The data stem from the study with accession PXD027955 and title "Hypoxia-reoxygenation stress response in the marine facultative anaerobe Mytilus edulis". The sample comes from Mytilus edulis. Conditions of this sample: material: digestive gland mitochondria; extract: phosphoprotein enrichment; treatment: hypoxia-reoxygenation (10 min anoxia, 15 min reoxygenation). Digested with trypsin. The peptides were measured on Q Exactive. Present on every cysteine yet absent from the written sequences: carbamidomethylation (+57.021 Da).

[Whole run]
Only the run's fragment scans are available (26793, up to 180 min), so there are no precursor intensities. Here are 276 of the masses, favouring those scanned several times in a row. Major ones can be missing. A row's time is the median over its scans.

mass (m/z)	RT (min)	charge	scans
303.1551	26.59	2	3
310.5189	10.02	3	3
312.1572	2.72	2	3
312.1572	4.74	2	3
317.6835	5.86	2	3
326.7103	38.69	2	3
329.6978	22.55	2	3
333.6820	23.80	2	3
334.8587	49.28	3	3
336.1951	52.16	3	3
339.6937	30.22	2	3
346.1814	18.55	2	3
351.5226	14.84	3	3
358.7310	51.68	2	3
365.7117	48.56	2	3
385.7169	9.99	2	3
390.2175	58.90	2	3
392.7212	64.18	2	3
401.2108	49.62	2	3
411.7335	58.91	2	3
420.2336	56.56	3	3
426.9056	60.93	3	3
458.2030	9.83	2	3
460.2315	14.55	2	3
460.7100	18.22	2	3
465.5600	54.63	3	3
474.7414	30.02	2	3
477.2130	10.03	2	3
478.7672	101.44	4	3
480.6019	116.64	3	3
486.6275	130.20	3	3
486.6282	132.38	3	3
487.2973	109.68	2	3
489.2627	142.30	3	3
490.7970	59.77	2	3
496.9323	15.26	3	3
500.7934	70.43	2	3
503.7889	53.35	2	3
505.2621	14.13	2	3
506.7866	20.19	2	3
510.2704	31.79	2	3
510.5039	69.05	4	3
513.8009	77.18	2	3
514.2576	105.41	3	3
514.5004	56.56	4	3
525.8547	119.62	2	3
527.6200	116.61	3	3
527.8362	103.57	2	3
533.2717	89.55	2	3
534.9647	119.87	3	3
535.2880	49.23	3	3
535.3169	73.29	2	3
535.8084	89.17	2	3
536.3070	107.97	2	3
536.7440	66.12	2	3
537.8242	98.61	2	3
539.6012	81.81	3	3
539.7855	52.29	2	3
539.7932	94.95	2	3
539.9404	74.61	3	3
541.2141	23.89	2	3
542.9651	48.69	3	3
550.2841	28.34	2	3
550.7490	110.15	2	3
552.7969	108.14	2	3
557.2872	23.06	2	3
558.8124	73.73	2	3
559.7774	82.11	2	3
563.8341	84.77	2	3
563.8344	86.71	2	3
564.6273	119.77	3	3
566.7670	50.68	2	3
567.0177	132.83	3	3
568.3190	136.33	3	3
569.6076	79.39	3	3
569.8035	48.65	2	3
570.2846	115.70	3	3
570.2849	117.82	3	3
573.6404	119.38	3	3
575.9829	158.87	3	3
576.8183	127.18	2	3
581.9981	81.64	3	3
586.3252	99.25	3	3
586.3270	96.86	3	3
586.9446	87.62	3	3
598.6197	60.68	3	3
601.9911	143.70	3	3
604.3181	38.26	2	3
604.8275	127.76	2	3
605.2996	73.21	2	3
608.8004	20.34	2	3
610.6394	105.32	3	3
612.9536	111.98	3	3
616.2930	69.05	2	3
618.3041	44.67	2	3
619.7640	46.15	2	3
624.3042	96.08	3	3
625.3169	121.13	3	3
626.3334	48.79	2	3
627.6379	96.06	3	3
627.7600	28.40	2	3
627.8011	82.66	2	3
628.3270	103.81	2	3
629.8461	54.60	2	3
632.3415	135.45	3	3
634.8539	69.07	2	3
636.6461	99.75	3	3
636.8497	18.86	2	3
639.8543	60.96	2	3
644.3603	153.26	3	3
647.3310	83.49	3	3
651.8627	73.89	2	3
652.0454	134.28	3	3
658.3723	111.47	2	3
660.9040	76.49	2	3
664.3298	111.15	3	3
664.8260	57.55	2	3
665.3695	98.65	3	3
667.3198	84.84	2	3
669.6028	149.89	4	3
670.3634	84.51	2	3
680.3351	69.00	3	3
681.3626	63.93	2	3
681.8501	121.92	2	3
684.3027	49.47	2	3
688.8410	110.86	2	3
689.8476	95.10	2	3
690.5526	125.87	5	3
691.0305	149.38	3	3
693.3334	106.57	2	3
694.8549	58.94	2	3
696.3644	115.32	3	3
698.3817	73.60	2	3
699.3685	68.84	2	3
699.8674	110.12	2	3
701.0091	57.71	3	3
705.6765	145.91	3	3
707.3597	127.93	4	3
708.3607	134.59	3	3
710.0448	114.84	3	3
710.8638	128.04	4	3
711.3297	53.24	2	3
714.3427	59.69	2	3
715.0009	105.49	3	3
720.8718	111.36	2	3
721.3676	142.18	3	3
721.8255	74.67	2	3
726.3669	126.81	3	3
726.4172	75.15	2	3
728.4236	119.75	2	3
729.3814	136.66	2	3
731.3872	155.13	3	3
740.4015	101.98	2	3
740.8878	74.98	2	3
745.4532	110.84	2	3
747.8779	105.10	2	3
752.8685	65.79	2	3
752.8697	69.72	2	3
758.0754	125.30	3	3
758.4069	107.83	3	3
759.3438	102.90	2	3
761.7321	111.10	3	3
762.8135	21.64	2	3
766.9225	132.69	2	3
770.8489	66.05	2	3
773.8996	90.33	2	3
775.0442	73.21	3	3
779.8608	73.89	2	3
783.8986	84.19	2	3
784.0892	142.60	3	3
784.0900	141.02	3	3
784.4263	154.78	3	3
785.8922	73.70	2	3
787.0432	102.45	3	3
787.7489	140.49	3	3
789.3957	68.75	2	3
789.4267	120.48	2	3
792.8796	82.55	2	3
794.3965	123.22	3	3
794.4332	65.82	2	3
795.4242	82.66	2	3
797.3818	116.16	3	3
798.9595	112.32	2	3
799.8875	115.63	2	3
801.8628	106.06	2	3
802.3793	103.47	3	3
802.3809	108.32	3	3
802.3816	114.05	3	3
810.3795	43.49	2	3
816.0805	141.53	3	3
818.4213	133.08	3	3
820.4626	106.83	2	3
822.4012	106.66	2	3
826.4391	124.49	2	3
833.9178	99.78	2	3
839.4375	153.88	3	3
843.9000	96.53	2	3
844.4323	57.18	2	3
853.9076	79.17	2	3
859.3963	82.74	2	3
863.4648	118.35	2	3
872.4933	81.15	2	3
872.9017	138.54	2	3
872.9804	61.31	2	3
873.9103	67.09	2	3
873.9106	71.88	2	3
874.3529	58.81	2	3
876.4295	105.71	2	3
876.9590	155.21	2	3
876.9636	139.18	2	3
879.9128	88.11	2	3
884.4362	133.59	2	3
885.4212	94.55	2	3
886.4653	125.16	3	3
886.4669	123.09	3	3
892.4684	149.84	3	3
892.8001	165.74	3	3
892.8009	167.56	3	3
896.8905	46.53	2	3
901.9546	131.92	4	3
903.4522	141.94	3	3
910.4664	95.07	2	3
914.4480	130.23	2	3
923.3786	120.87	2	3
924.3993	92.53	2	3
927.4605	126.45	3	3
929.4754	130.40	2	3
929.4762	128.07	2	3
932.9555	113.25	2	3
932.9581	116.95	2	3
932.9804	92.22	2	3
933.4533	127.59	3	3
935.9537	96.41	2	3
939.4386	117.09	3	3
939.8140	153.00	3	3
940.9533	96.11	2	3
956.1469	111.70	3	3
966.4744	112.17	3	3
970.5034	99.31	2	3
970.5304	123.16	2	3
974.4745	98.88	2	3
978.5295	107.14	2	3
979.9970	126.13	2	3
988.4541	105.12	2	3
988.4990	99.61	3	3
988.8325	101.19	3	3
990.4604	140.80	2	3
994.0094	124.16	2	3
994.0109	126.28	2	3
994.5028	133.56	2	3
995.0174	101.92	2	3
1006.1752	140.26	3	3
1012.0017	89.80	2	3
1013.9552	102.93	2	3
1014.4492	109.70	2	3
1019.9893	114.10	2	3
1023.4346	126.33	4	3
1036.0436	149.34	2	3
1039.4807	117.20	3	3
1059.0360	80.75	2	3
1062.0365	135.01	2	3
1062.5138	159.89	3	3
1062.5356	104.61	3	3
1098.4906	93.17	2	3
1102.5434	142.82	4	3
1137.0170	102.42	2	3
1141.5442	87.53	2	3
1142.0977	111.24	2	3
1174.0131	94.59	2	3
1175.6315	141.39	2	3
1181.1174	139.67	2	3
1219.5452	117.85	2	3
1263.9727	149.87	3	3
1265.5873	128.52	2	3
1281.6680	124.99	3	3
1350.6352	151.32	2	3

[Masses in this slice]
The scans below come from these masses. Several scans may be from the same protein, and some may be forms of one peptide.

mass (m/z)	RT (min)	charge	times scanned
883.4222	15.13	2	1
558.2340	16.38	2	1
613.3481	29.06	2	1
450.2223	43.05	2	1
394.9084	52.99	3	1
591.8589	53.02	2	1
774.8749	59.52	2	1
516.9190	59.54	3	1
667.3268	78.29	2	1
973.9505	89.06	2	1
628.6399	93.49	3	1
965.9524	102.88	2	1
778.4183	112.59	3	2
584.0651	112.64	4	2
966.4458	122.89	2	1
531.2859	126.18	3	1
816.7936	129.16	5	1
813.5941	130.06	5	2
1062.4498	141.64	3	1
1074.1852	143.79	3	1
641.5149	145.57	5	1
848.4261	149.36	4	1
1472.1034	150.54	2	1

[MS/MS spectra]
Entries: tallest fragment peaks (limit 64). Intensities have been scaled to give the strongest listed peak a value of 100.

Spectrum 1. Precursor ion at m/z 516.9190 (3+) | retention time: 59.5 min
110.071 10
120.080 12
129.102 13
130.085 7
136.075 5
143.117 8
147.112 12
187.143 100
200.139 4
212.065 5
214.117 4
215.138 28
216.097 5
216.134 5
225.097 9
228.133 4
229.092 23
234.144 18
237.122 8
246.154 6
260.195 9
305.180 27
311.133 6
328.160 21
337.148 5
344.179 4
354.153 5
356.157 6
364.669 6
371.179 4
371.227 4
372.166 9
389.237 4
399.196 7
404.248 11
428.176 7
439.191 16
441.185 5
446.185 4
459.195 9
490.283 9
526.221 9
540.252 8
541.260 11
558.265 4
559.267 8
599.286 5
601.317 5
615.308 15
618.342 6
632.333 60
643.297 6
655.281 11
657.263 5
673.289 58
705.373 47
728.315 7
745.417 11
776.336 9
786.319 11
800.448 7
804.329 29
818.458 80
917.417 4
Best candidate: FSHSVDMINNVASK
Probability: 0.99
Competing matches: none
Annotated peaks: y6 632.333 | b6 673.289 | b7 804.329 | y3 305.180 | int NNV 328.160 | y2 234.144 | int HSVD 439.191 | y6-NH3 615.308 | y1-H2O 129.102 | y1 147.112 | imm. F 120.080 | y4 404.248 | y7 745.417 | b6-H2O 655.281 | b7-H2O 786.319 | imm. H 110.071 | a7 776.336 | b3 372.166 | b4 459.195 | b5-H2O 540.252 | y1-NH3 130.085 | int NNVA 399.196 | b4-H2O 441.185 | b3-H2O 354.153 | b6++ 337.148 | y2-H2O 216.134 | b8 917.417 | b5 558.265
Looks chimeric with: TLLSQTELK, 2+, precursor 516.80. Ions: b2 215.138 | y2 260.195 | y3 389.237 | y4 490.283 | y5 618.342 | y6 705.373 | y7 818.458

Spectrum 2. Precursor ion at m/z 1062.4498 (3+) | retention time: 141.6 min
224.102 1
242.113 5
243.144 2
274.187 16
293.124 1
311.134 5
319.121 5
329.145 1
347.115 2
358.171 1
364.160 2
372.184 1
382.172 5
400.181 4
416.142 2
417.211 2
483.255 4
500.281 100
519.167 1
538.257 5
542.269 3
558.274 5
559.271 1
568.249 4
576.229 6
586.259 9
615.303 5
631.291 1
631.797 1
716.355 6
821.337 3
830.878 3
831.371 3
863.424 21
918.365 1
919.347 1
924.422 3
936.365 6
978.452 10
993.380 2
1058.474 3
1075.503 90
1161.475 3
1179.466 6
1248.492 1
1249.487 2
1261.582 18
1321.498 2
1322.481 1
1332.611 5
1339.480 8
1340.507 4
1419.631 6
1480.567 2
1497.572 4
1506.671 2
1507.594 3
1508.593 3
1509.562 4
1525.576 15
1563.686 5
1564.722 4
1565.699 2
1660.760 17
Best candidate: NKDGNEYDGWCWPGSSAWPDFTDPEVR
Probability: 0.99
Competing matches: none
Annotated peaks: y4 500.281 | y9 1075.503 | y7 863.424 | y10 1261.582 | y15 1660.760 | y2 274.187 | b12 1525.576 | y8 978.452 | int PGSSAW 586.259 | b11 1339.480 | b10 1179.466 | int PDFTD 576.229 | b8 936.365 | y12 1419.631 | y6 716.355 | int PGS 242.113 | y11 1332.611 | int WC-CO 319.121 | y9++ 538.257 | y14 1563.686 | y5 615.303 | int PGSSA 400.181 | y4-NH3 483.255 | a12 1497.572 | b7 821.337 | y15++ 830.878 | y9-NH3 1058.474 | int WC 347.115 | y13 1506.671 | b11-H2O 1321.498 | b9 993.380 | int DGNE 416.142 | b2 243.144 | b8-NH3 919.347 | y10++ M+1 631.797 | b3 358.171 | int PGSS 329.145 | int PGS-H2O 224.102 | b8-H2O 918.365 | b11-NH3 1322.481 | y10++ 631.291 | int DGWC 519.167

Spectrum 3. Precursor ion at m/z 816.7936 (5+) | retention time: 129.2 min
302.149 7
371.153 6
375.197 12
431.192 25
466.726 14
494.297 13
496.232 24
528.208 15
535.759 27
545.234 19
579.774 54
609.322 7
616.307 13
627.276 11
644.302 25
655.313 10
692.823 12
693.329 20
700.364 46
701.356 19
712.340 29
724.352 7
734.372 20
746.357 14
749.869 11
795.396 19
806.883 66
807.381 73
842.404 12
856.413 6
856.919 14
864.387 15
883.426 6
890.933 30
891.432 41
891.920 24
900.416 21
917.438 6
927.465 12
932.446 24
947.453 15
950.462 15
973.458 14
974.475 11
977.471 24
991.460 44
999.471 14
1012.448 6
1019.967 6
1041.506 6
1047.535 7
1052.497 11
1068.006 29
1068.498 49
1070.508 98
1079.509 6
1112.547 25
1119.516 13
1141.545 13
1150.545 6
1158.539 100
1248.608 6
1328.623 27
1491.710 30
Best candidate: no peptide assigned

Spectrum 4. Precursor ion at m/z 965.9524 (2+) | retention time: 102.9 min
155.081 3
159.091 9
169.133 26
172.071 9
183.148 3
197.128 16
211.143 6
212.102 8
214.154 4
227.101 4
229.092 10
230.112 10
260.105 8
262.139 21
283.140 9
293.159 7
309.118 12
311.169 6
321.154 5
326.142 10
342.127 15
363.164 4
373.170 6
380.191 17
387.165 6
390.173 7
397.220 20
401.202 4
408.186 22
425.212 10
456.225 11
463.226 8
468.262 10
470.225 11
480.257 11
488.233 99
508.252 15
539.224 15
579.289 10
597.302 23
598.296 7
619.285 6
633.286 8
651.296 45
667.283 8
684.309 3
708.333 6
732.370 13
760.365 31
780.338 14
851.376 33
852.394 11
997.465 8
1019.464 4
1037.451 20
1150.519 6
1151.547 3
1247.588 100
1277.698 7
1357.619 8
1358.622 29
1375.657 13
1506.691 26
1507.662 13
Best candidate: NGGPVMQPLWAEYPEDK
Probability: 0.99
Competing matches: none
Annotated peaks: y10 1247.588 | y4 488.233 | y5 651.296 | y7 851.376 | int PLWAEY 760.365 | y11-NH3 1358.622 | int PV-CO 169.133 | y12 1506.691 | int PLWAE 597.302 | b5-NH3 408.186 | y2 262.139 | a5 397.220 | y8 1037.451 | int PV 197.128 | b6-NH3 539.224 | int PED 342.127 | y6 780.338 | y11 1375.657 | b4-NH3 309.118 | int PVMQ 456.225 | y4-H2O 470.225 | int PLWA 468.262 | b4 326.142 | b3 229.092 | b5 425.212 | b2 172.071 | imm. W 159.091 | y5-H2O 633.286 | b7-NH3 667.283 | int GGP 212.102 | int MQ 260.105 | int GGPV 311.169 | int PL 211.143 | y3-H2O 373.170 | int WAE 387.165 | int PE 227.101 | b7 684.309 | int PL-CO 183.148 | int GP 155.081

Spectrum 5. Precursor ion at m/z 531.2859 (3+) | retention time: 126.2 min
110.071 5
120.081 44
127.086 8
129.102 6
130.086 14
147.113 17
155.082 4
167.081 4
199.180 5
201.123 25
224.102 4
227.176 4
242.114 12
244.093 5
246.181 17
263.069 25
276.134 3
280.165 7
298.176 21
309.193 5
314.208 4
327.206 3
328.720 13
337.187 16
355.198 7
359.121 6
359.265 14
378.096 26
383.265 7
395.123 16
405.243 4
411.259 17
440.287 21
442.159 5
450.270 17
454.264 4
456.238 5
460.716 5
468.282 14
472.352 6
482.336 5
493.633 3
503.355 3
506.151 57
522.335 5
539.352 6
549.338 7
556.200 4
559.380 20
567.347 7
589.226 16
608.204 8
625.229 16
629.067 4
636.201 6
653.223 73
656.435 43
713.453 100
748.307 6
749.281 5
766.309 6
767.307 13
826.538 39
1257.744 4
Best candidate: M(+15.99)DDQFLIGPSLLVK
Probability: 0.99
Competing matches: none
Annotated peaks: y7 713.453 | b5 653.223 | b4 506.151 | imm. F 120.081 | y6 656.435 | y8 826.538 | b3 378.096 | b2 263.069 | int SL 201.123 | int PSL 298.176 | y5 559.380 | y1 147.113 | y2 246.181 | int PSLL 411.259 | b5-CH4SO 589.226 | a5 625.229 | y1-NH3 130.086 | y3 359.265 | y6++ 328.720 | int GPS 242.114 | int GP-CO 127.086 | int PSL-H2O 280.165 | int IGPS 355.198 | y4 472.352 | y1-H2O 129.102 | b5-NH3 636.201 | b6 766.309 | int DDQ 359.121 | int DQ 244.093 | int LI-CO 199.180 | b6-NH3 749.281 | b4-CH4SO 442.159 | int LI 227.176 | int GP 155.082 | int GPS-H2O 224.102 | int SLL 314.208 | int QF 276.134

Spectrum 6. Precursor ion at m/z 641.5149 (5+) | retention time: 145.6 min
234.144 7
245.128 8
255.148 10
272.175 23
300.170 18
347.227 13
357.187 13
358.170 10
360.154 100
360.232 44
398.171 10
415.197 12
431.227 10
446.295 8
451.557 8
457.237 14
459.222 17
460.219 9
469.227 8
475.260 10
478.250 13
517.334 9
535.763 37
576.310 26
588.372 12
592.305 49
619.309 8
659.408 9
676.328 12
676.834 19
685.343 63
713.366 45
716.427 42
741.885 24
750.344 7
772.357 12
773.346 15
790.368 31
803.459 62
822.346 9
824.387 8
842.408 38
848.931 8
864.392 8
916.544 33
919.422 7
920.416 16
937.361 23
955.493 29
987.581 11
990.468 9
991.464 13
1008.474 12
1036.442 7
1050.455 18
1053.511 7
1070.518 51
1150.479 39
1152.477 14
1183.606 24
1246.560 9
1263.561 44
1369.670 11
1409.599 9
Best candidate: NVDANMDKFDIPFDVIWLDIEHTDGKR
Probability: 0.99
Competing matches: none
Annotated peaks: int PFD 360.154 | y11++ 685.343 | y9 1070.518 | y10++ 592.305 | y6 713.366 | b11 1263.561 | y3 360.232 | b10 1150.479 | y7 842.408 | y9++ 535.763 | y8 955.493 | y5 576.310 | y10 1183.606 | y12++ 741.885 | int IW-CO 272.175 | y11-NH3++ 676.834 | int IW 300.170 | int PFDV 459.222 | y6++ 357.187 | y8++ 478.250 | int WLD 415.197 | y11 1369.670 | y4 475.260 | y14++ 848.931 | int PF 245.128
Looks chimeric with: QLSFAENFALSGAAAVISK, 3+, precursor 642.01. Ions: y2 234.144 | y3 347.227 | y4 446.295 | y5 517.334 | y6 588.372 | y7 659.408 | b6 676.328 | y8 716.427 | b7 790.368 | y9 803.459 | y10 916.544 | y11 987.581 | b9 1008.474

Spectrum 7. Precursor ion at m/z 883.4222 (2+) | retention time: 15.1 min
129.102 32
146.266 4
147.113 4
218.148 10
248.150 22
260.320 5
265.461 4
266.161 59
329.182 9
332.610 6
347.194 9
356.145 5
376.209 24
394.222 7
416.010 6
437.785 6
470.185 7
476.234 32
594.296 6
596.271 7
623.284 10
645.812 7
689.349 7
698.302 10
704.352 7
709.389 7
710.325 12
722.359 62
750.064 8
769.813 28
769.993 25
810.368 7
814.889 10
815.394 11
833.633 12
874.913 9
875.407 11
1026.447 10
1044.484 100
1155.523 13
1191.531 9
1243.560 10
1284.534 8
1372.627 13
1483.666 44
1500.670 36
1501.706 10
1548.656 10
Best candidate: HKQEAQPEENVEEAK
Probability: 0.99
Competing matches: none
Annotated peaks: y9 1044.484 | b6 722.359 | b2 266.161 | y13-NH3 1483.666 | y13 1500.670 | y1-H2O 129.102 | y4 476.234 | b3-H2O 376.209 | b2-H2O 248.150 | y12 1372.627 | y10-NH3 1155.523 | b12++ 710.325 | prec-NH3++ M+1 875.407 | y14++ M+1 815.394 | int PEENVE 698.302 | y2 218.148 | y11 1243.560 | y14++ 814.889 | prec-NH3++ 874.913 | b10 1191.531 | y3-H2O 329.182 | y3 347.194 | b6-H2O 704.352 | b3 394.222 | int PEEN 470.185 | y6 689.349 | b10++ 596.271 | b14++ 810.368 | b11++ 645.812 | b5 594.296 | int PEE 356.145 | y1 147.113

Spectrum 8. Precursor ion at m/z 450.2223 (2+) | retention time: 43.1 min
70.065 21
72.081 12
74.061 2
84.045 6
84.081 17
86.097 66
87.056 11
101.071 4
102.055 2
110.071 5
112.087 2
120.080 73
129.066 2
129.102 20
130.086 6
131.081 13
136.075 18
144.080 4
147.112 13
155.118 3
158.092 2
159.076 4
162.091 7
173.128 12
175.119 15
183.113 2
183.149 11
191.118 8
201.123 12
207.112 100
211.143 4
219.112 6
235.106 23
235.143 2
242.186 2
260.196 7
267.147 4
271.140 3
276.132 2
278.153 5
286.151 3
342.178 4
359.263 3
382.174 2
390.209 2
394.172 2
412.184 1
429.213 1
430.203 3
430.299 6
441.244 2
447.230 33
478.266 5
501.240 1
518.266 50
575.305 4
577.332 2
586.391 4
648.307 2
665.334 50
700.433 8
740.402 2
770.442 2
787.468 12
Best candidate: SFFAGSQR
Probability: 0.99
Competing matches: none
Annotated peaks: a2 207.112 | imm. F 120.080 | y5 518.266 | y6 665.334 | y4 447.230 | b2 235.106 | y1 175.119 | int FA-CO 191.118 | int FA 219.112 | imm. Q-NH3 84.045 | imm. Q 101.071 | y2-NH3 286.151 | y4-NH3 430.203 | y1-NH3 158.092 | y6-NH3 648.307 | imm. R-NH3 112.087 | y3 390.209 | int AG 129.066 | int FAG 276.132 | b3 382.174 | y5-NH3 501.240

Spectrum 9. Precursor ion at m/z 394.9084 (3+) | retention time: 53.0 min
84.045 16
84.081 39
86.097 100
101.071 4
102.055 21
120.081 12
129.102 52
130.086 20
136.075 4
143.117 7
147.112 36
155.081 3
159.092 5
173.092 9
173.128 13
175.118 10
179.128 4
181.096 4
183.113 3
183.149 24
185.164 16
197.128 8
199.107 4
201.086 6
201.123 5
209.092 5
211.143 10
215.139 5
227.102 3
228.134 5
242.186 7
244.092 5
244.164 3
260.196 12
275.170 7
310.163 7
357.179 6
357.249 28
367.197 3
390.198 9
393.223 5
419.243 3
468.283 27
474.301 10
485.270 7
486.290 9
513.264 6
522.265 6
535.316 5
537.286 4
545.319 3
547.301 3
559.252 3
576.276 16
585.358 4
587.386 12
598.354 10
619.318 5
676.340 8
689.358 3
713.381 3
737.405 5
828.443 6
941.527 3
Best candidate: IKINEVEPIK
Probability: 0.99
Competing matches: none
Annotated peaks: imm. L/I 86.097 | y1-H2O 129.102 | imm. K-NH3 84.081 | y1 147.112 | y3 357.249 | y4-H2O 468.283 | imm. E 102.055 | y1-NH3 130.086 | imm. E-H2O 84.045 | y2 260.196 | b5 598.354 | y4 486.290 | b2 242.186 | int KINE 485.270 | y7 828.443 | y9++ 535.316 | y5 585.358 | y3++ 179.128 | y8 941.527

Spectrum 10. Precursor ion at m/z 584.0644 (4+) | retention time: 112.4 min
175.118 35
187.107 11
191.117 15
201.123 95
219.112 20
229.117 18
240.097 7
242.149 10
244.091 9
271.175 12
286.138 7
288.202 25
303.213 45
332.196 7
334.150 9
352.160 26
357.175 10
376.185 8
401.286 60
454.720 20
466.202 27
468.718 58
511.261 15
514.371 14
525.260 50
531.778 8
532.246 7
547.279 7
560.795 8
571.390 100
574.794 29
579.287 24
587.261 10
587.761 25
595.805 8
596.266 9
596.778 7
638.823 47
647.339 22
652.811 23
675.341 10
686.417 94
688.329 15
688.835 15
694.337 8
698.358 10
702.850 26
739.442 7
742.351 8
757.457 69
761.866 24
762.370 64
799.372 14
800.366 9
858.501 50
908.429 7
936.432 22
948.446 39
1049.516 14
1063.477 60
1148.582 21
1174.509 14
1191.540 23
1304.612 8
Best candidate: DVHNIYGHLVQQATADGLILR
Probability: 0.99
Competing matches: none
Annotated peaks: y5 571.390 | y6 686.417 | y7 757.457 | y3 401.286 | b8++ 468.718 | b9++ 525.260 | y8 858.501 | b11++ 638.823 | y1 175.118 | b10++ 574.794 | b4 466.202 | b12++ 702.850 | b3 352.160 | y2 288.202 | b5 579.287 | b8 936.432 | b10 1148.582 | b7 799.372 | y4 514.371 | b9 1049.516 | y2-NH3 271.175 | a2 187.107 | int ADGL 357.175 | int ADG 244.091 | b3-H2O 334.150 | b6 742.351 | b12-NH3++ 694.337 | int DGL 286.138 | a8 908.429 | y7-H2O 739.442

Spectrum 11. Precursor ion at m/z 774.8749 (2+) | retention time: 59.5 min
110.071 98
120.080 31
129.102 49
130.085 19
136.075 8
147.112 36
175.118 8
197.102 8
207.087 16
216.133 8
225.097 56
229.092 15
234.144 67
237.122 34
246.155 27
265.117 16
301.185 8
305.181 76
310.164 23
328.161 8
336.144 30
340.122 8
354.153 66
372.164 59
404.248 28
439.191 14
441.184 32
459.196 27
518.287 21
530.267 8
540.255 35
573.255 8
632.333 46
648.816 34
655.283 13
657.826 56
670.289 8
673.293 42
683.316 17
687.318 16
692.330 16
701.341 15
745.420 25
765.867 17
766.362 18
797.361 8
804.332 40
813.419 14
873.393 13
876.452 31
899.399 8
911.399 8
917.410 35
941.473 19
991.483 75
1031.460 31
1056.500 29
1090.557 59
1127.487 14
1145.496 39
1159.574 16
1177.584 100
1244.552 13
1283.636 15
The same neutral mass as scan 1, at another charge and at about the same time. The peaks in common include scan 1's b7, b8, y1, y2, y3, y4, y6 and y7.
Best candidate: FSHSVDMINNVASK
Probability: 0.99
Competing matches: none
Annotated peaks: y11 1177.584 | imm. H 110.071 | y3 305.181 | y9 991.483 | y2 234.144 | b3-H2O 354.153 | b3 372.164 | y10 1090.557 | int SH 225.097 | y12++ 657.826 | y1-H2O 129.102 | y6 632.333 | b6 673.293 | b7 804.332 | b10 1145.496 | y1 147.112 | b5-H2O 540.255 | b8 917.410 | y12-H2O++ 648.816 | b4-H2O 441.184 | y8 876.452 | b9 1031.460 | imm. F 120.080 | y4 404.248 | b4 459.196 | y7 745.420 | y5 518.287 | y1-NH3 130.085 | prec-NH3++ 766.362 | prec-H2O++ 765.867 | int SH-H2O 207.087 | y13-H2O++ 692.330 | y11-H2O 1159.574 | int NN 229.092 | y13++ 701.341 | int HSVD 439.191 | b10-H2O 1127.487 | b6-H2O 655.283 | b11 1244.552 | int NNV 328.161 | y2-H2O 216.133 | int SH-CO 197.102 | b8-H2O 899.399 | b10++ 573.255

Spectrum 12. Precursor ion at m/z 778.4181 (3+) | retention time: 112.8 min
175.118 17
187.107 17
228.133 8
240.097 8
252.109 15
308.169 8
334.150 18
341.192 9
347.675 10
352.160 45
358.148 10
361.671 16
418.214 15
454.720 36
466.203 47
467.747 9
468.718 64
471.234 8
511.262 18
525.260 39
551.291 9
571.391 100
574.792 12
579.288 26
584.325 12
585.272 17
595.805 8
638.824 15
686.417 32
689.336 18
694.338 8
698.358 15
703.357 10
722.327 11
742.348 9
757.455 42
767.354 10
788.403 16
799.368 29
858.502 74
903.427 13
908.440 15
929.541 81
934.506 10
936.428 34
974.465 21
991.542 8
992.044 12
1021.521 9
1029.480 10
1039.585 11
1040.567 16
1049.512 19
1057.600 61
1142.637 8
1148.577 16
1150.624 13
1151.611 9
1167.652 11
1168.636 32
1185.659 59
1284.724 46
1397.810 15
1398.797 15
Same neutral mass as scan 10, at another charge and at about the same time. Recurring here: scan 10's b10, b10++, b11++, y1, y5, y6, y7 and y8.
Best candidate: DVHNIYGHLVQQATADGLILR
Probability: 0.99
Competing matches: none
Annotated peaks: y5 571.391 | y9 929.541 | y8 858.502 | b8++ 468.718 | y10 1057.600 | y11 1185.659 | b4 466.203 | y12 1284.724 | b3 352.160 | y7 757.455 | b9++ 525.260 | b8 936.428 | y11-NH3 1168.636 | y6 686.417 | b7 799.368 | b5 579.288 | b9 1049.512 | b3-H2O 334.150 | y1 175.118 | a2 187.107 | b10 1148.577 | y10-NH3 1040.567 | a8 908.440 | int HN 252.109 | y13 1397.810 | b11++ 638.824 | y18++ M+1 992.044 | b10++ 574.792 | y11-H2O++ 584.325 | y11-H2O 1167.652 | y10-H2O 1039.585 | int YGH 358.148 | a9 1021.521 | a5 551.291 | b6 742.348 | b12-NH3++ 694.338 | int NI 228.133 | int IYGH 471.234 | int GHL 308.169 | y18++ 991.542

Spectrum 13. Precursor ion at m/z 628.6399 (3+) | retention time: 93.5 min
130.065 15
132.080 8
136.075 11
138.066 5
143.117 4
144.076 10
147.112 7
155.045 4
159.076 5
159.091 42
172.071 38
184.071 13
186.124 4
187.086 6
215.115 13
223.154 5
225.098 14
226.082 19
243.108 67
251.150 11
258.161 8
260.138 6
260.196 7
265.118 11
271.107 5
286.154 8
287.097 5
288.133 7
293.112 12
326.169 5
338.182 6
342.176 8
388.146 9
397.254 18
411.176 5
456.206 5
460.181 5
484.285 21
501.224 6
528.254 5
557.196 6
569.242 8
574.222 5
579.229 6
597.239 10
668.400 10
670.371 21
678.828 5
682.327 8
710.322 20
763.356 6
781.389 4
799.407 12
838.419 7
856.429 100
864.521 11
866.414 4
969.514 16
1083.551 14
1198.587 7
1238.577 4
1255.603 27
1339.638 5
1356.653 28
Best candidate: NGAVWTGDNIGEWSHLK
Probability: 0.99
Competing matches: none
Annotated peaks: y7 856.429 | b3 243.108 | imm. W 159.091 | b2 172.071 | y12 1356.653 | y11 1255.603 | y5 670.371 | y4 484.285 | b3-NH3 226.082 | y3 397.254 | y8 969.514 | y9 1083.551 | b3-H2O 225.098 | a3 215.115 | y6 799.407 | int HL 251.150 | a2 144.076 | int TGDN 388.146 | int VW 286.154 | int VW-CO 258.161 | b4 342.176 | y1 147.112 | int WT 288.133 | y10 1198.587 | y7-H2O 838.419 | y2 260.196 | y13-NH3++ 763.356 | int SHL 338.182 | int WT-CO 260.138 | int HL-CO 223.154 | int WSH 411.176 | int GDN 287.097 | int WTGD 460.181 | y12++ 678.828 | int TG 159.076 | b5 528.254 | y11-NH3 1238.577 | y6-H2O 781.389 | b2-NH3 155.045

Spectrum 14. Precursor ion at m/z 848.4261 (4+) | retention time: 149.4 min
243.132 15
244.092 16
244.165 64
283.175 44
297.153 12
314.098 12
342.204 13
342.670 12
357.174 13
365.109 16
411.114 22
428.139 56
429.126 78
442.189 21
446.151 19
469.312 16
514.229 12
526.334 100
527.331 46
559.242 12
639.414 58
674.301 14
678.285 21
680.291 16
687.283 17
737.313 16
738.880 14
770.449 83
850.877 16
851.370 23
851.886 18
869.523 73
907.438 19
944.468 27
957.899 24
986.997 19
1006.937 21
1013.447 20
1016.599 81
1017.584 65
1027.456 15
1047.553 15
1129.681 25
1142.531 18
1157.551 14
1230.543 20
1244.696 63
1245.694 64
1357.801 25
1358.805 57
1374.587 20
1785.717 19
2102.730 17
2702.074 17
Best candidate: QDSDIPQTDTHWFSESGVIDLFVMLGPKPK picked at isotope +3
Probability: 0.90
Competing matches: none
Annotated peaks: y5 526.334 | y7 770.449 | y9 1016.599 | b4-NH3 429.126 | y8 869.523 | y11 M+1 1245.694 | y2 244.165 | y11 1244.696 | y6 639.414 | y12 M+1 1358.805 | b4-H2O 428.139 | int GPK 283.175 | y10 1129.681 | y12 1357.801 | b17-NH3++ 957.899 | int PQTD 442.189 | b18-H2O++ 1006.937 | b4 446.151 | b2 244.092 | y4 469.312 | int IDL 342.204 | b5 559.242 | b3-NH3 314.098

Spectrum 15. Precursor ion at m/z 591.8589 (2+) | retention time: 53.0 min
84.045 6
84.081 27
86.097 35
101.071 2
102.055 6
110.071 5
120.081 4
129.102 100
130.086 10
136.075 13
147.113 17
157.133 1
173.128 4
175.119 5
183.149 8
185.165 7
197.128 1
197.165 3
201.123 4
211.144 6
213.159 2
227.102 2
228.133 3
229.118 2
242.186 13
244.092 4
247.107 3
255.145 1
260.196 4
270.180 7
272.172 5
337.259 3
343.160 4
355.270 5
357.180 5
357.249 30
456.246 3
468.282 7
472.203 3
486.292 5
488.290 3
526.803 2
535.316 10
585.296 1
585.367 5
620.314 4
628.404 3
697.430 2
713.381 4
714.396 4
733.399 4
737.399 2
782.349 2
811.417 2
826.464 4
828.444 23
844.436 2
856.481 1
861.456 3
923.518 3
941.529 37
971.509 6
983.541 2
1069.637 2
Same neutral mass as scan 9, in a different charge state and at about the same time. Shared peaks include scan 9's b2, y1, y2, y3, y4, y7, y8 and y9++.
Best candidate: IKINEVEPIK
Probability: 0.99
Competing matches: none
Annotated peaks: y1-H2O 129.102 | y8 941.529 | imm. L/I 86.097 | y3 357.249 | imm. K-NH3 84.081 | y7 828.444 | y1 147.113 | b2 242.186 | y1-NH3 130.086 | y9++ 535.316 | int PI-CO 183.149 | y4-H2O 468.282 | int PI 211.144 | imm. E 102.055 | imm. E-H2O 84.045 | b3 355.270 | y4 486.292 | y6 714.396 | y2 260.196 | int EV-CO 201.123 | int NE 244.092 | b7 826.464 | int NEV 343.160 | b8 923.518 | int NEVE 472.203 | int INEV 456.246 | int IN 228.133 | b3-H2O 337.259 | y7-NH3 811.417 | int EP 227.102 | y9-NH3++ 526.803 | int EV 229.118 | b6 697.430

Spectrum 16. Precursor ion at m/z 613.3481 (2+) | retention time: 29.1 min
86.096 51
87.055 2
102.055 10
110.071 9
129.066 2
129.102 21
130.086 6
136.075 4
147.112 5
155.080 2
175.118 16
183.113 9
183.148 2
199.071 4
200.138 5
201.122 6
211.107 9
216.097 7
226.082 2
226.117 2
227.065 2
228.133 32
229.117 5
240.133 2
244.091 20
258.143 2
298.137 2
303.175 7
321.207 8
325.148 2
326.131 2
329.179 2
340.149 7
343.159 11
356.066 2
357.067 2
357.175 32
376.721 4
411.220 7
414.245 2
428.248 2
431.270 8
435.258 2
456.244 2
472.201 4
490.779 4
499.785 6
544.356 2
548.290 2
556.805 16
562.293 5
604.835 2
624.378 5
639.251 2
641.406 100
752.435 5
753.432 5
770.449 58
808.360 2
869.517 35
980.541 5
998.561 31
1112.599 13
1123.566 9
Best candidate: INEVEPIKQR
Probability: 0.99
Competing matches: none
Annotated peaks: y5 641.406 | y6 770.449 | imm. L/I 86.096 | y7 869.517 | b2 228.133 | b3 357.175 | y8 998.561 | int NE 244.091 | y9++ 556.805 | y1 175.118 | y9 1112.599 | int NEV 343.159 | imm. E 102.055 | b2-NH3 211.107 | y3 431.270 | y5++ 321.207 | b3-NH3 340.149 | y2 303.175 | int NE-CO 216.097 | int EV-CO 201.122 | y8++ 499.785 | a2 200.138 | y8-H2O 980.541 | y5-NH3 624.378 | int EV 229.117 | y6-H2O 752.435 | y8-H2O++ 490.779 | y6-H2O++ 376.721 | int NEVE 472.201 | y4 544.356 | a4 428.248 | y7++ 435.258 | int NE-H2O 226.082 | int NEV-H2O 325.148 | imm. N 87.055 | y9-NH3++ 548.290 | b4 456.244 | a3 329.179 | y3-NH3 414.245 | prec-NH3++ 604.835

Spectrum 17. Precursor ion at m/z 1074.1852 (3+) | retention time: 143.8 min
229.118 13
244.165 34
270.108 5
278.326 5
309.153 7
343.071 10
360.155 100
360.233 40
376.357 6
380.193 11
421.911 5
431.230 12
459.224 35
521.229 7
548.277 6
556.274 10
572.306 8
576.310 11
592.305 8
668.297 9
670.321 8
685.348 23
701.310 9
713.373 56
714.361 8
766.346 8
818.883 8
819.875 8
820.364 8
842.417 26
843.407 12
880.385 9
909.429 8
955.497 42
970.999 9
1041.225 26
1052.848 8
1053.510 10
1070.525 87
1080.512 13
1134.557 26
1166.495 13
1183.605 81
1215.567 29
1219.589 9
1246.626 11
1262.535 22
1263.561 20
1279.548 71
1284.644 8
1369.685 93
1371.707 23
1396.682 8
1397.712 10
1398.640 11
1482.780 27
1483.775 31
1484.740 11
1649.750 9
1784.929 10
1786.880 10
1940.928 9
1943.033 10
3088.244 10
Best candidate: NVDANM(+15.99)DKFDIPFDVIWLDIEHTDGKR picked at isotope +1
Probability: 0.90
Competing matches: none
Annotated peaks: int PFD 360.155 | y11 1369.685 | y9 1070.525 | y10 1183.605 | b11 1279.548 | y6 713.373 | y8 955.497 | y3 360.233 | int PFDV 459.224 | y12 M+1 1483.775 | b11-CH4SO 1215.567 | y12 1482.780 | y7 842.417 | y11++ 685.348 | b11-NH3 1262.535 | int DI 229.118 | b10 1166.495 | y5 576.310 | int IEH 380.193 | y9-NH3 1053.510 | y16++ 970.999 | y10++ 592.305 | int PFDVI 572.306

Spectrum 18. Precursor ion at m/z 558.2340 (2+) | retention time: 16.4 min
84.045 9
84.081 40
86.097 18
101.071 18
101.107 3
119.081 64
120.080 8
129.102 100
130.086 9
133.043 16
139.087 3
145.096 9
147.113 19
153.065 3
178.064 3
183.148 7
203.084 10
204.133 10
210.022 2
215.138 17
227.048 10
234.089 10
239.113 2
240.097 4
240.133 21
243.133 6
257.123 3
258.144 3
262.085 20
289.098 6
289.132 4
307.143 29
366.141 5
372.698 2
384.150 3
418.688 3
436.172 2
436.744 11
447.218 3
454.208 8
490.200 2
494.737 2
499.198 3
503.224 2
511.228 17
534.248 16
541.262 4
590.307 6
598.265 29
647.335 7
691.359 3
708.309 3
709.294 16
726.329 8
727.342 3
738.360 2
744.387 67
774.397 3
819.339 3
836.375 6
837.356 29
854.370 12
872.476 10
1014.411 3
Best candidate: TCQQSGFCK
Probability: 0.99
Competing matches: none
Annotated peaks: y1-H2O 129.102 | imm. K-NH3 84.081 | y7-NH3 837.356 | y5 598.265 | y2 307.143 | b2 262.085 | y1 147.113 | imm. Q 101.071 | y4 511.228 | y6-NH3 709.294 | imm. C(cam) 133.043 | a2 234.089 | y1-NH3 130.086 | imm. Q-NH3 84.045 | y3 454.208 | y6 726.329 | imm. F 120.080 | y7-H2O 836.375 | y2-H2O 289.132 | y8 1014.411 | y6-H2O 708.309 | y8-NH3++ 499.198 | y7-H2O++ 418.688 | imm. K 101.107
Looks chimeric with: LEKPISNEGK, 2+, precursor 557.81. Ions: y2 204.133 | b2 243.133 | y4 447.218 | y5 534.248 | y6 647.335 | y7 744.387 | y8 872.476

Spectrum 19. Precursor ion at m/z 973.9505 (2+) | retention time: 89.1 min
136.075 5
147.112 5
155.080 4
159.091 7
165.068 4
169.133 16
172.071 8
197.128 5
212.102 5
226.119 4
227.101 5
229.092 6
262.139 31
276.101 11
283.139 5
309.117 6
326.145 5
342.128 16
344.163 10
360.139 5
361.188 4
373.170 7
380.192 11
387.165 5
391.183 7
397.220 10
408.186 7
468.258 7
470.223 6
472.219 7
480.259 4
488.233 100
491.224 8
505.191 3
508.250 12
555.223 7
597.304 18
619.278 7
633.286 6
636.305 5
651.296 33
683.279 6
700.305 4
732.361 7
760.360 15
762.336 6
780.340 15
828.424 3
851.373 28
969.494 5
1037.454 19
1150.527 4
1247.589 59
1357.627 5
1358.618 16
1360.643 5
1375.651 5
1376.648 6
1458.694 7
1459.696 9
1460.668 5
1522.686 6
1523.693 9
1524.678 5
Against scan 4, the neutral mass is about 16.00 Da heavier. The peaks in common include that scan's y2, y4, y5, y6, y7, y8, y10 and y11. Shifted by that mass: scan 4's b7 to 700.305, y12 to 1522.686.
Best candidate: NGGPVM(+15.99)QPLWAEYPEDK
Probability: 0.99
Competing matches: none
Annotated peaks: y4 488.233 | y10 1247.589 | y5 651.296 | y2 262.139 | y7 851.373 | y8 1037.454 | int PLWAE 597.304 | y11-NH3 1358.618 | int PED 342.128 | int PV-CO 169.133 | y6 780.340 | int PLWAEY 760.360 | b6-CH4SO 508.250 | int M(+15.99)Q 276.101 | int PLW 397.220 | int PVM(+15.99) 344.163 | y12-CH4SO M+1 1459.696 | y12 M+1 1523.693 | b2 172.071 | y3 391.183 | int PLWA 468.258 | y3-H2O 373.170 | int PVM(+15.99)Q 472.219 | y12-CH4SO 1458.694 | b6-NH3 555.223 | b5-NH3 408.186 | imm. W 159.091 | b3 229.092 | b4-NH3 309.117 | y11 M+1 1376.648 | y5-H2O 633.286 | y4-H2O 470.223 | b7-NH3 683.279 | y12 1522.686 | int PV 197.128 | int WAE 387.165 | imm. Y 136.075 | y11 1375.651 | int PE 227.101 | b4 326.145 | y1 147.112 | y11-H2O 1357.627 | int GGP 212.102 | b7-CH4SO 636.305 | b7 700.305 | int GP 155.080 | int QP 226.119 | y9 1150.527 | int YPED 505.191

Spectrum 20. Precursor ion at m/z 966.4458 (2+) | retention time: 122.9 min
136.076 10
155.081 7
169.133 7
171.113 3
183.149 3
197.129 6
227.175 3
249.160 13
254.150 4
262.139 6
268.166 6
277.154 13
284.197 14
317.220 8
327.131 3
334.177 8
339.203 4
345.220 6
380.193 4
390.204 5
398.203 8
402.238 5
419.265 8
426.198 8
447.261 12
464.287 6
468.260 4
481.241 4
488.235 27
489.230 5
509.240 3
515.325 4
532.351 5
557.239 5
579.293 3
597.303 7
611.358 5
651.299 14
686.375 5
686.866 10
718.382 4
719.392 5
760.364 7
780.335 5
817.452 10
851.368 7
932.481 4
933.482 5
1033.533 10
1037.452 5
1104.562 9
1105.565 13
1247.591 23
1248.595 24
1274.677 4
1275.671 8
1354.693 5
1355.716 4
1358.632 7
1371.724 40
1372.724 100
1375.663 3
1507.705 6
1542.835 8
Against scan 4, the neutral mass is about 0.99 Da heavier. Recurring here: that scan's y2, y4, y5, y6, y7, y8, y10 and y11. Shifted by that mass: that scan's b4 to 327.131, b5 to 426.198.
Best candidate: N(+0.98)GGPVMQPLWAEYPEDK
Probability: 0.95
Competing matches: none
Annotated peaks: y4 488.235 | y10 M+1 1248.595 | y10 1247.591 | y5 651.299 | imm. Y 136.076 | a5 398.203 | b5 426.198 | int PLWAE 597.303 | y7 851.368 | y11-NH3 1358.632 | int PLWAEY 760.364 | y2 262.139 | b6 557.239 | y8 1037.452 | y6 780.335 | int PLWA 468.260 | int QPL 339.203 | int GPV 254.150 | y11 1375.663 | b4 327.131

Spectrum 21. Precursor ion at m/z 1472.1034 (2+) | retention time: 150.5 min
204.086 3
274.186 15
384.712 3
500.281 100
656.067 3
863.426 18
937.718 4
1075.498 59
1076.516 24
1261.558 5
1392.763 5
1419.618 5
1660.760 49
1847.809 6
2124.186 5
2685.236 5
Relative to scan 2, this peptide measures about 242.14 Da lighter. Recurring here: that scan's y2, y4, y7, y9 and y15.
Best candidate: DGNEYDGWCWPGSSAWPDFTDPEVR
Probability: 0.60
Competing matches: another sequence or form - 0.40
Annotated peaks: y4 500.281 | y9 1075.498 | y15 1660.760 | y7 863.426 | y2 274.186

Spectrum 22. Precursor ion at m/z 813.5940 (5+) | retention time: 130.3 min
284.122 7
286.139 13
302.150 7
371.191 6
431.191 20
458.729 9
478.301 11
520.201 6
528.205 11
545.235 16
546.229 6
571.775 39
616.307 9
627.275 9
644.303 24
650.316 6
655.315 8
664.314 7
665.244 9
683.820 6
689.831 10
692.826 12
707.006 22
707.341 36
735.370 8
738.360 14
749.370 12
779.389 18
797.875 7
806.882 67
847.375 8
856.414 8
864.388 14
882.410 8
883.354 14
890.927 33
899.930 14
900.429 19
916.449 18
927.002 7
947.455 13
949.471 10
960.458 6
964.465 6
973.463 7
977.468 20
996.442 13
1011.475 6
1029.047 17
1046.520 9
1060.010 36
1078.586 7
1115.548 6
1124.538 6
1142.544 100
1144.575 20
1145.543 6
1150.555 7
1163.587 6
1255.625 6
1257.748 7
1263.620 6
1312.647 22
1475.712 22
Best candidate: SFTDSKPHGPSSVGLDVSFPGFENVYGIPEHADDFALK
Probability: 0.90
Competing matches: none
Annotated peaks: y10 1142.544 | b16++ 806.882 | y10++ 571.775 | y19++ 1060.010 | y19+++ M+1 707.341 | b18-H2O++ 890.927 | int PGFENV 644.303 | y19+++ 707.006 | y13 1475.712 | y12 1312.647 | int PGFE 431.191 | b18++ M+1 900.429 | y8 916.449 | y7 779.389 | int PGFEN 545.235 | y13++ 738.360 | b18++ 899.930 | int GLD 286.139 | b14++ 692.826 | b15++ 749.370 | y4 478.301 | y8++ 458.729 | b8-H2O 882.410 | b17++ 856.414 | b13-H2O++ 655.315 | b13++ 664.314 | b19++ 973.463 | b16-H2O++ 797.875 | int FPG 302.150 | y18++ 1011.475 | int PSSV 371.191 | b19-H2O++ 964.465 | y10-H2O 1124.538 | b14-H2O++ 683.820 | b5-H2O 520.201 | y11 1255.625

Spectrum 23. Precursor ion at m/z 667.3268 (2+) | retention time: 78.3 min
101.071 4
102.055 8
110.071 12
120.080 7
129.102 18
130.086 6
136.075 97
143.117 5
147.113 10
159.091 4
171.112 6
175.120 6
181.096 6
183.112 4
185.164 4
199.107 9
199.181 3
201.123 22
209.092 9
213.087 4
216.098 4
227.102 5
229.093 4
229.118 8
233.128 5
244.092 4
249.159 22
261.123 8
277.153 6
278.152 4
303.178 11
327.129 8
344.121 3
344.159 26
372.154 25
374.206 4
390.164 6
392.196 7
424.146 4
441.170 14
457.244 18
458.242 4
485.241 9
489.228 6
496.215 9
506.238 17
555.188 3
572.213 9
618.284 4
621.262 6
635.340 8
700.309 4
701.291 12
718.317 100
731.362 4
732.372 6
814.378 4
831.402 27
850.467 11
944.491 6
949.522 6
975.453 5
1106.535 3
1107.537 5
Best candidate: EPYLLPDNNMK
Probability: 0.99
Competing matches: none
Annotated peaks: y6 718.317 | imm. Y 136.075 | y7 831.402 | b3-H2O 372.154 | int YL-CO 249.159 | y1-H2O 129.102 | y4 506.238 | int PDNN 441.170 | y6-NH3 701.291 | y1 147.113 | b4-H2O 485.241 | a2 199.107 | b2-H2O 209.092 | int PDNNM 572.213 | a1 102.055 | y2-NH3 261.123 | int PDN 327.129 | y3 392.196 | int YL 277.153 | y8 944.491 | b3 390.164 | y5 621.262 | y1-NH3 130.086 | y9 1107.537 | b2 227.102 | int PD 213.087 | y6-H2O 700.309 | y7-NH3 814.378 | int PYL 374.206 | y2 278.152 | int NN 229.093 | int DNN 344.121

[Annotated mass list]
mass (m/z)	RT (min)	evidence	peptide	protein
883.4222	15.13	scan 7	HKQEAQPEENVEEAK	Glucosidase II subunit alpha (A0A8S3QER1)
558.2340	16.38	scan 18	TCQQSGFCK	Glucosidase II subunit alpha (A0A8S3QER1)
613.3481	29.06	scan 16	INEVEPIKQR	Glucosidase II subunit alpha (A0A8S3QER1)
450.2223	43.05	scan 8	SFFAGSQR	Glucosidase II subunit alpha (A0A8S3QER1)
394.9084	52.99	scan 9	IKINEVEPIK	Glucosidase II subunit alpha (A0A8S3QER1)
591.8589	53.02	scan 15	IKINEVEPIK	Glucosidase II subunit alpha (A0A8S3QER1)
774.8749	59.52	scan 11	FSHSVDMINNVASK	Glucosidase II subunit alpha (A0A8S3QER1)
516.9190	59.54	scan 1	FSHSVDMINNVASK	Glucosidase II subunit alpha (A0A8S3QER1)
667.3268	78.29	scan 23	EPYLLPDNNMK	Glucosidase II subunit alpha (A0A8S3QER1)
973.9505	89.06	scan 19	NGGPVM(+15.99)QPLWAEYPEDK	Glucosidase II subunit alpha (A0A8S3QER1)
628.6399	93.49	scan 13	NGAVWTGDNIGEWSHLK	Glucosidase II subunit alpha (A0A8S3QER1)
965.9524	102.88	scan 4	NGGPVMQPLWAEYPEDK	Glucosidase II subunit alpha (A0A8S3QER1)
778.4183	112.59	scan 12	DVHNIYGHLVQQATADGLILR	Glucosidase II subunit alpha (A0A8S3QER1)
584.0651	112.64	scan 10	DVHNIYGHLVQQATADGLILR	Glucosidase II subunit alpha (A0A8S3QER1)
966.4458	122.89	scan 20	N(+0.98)GGPVMQPLWAEYPEDK	Glucosidase II subunit alpha (A0A8S3QER1)
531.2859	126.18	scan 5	M(+15.99)DDQFLIGPSLLVK	Glucosidase II subunit alpha (A0A8S3QER1)
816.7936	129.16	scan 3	unknown	-
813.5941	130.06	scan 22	SFTDSKPHGPSSVGLDVSFPGFENVYGIPEHADDFALK	Glucosidase II subunit alpha (A0A8S3QER1)
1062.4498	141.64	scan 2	NKDGNEYDGWCWPGSSAWPDFTDPEVR	Glucosidase II subunit alpha (A0A8S3QER1)
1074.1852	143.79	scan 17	NVDANM(+15.99)DKFDIPFDVIWLDIEHTDGKR picked at isotope +1	Glucosidase II subunit alpha (A0A8S3QER1)
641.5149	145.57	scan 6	NVDANMDKFDIPFDVIWLDIEHTDGKR	Glucosidase II subunit alpha (A0A8S3QER1)
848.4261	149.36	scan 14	QDSDIPQTDTHWFSESGVIDLFVMLGPKPK picked at isotope +3	Glucosidase II subunit alpha (A0A8S3QER1)
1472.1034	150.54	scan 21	DGNEYDGWCWPGSSAWPDFTDPEVR (uncertain)	Glucosidase II subunit alpha (A0A8S3QER1), if the peptide is right

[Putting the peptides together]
- Scans 1, 2, 4, 5, 6, 7, 8, 9, 10, 11, 12, 13, 14, 15, 16, 17, 18, 19, 20, 22 and 23: 15 peptides of Glucosidase II subunit alpha (MEDL_10364, A0A8S3QER1). These scans cover residues 33-41, 94-105, 156-170, 207-244, 319-348, 382-408, 417-430, 463-489, 541-561, 574-598, 656-666, 692-708 and 713-726 of its 903 residues. Scan 21 may belong here too.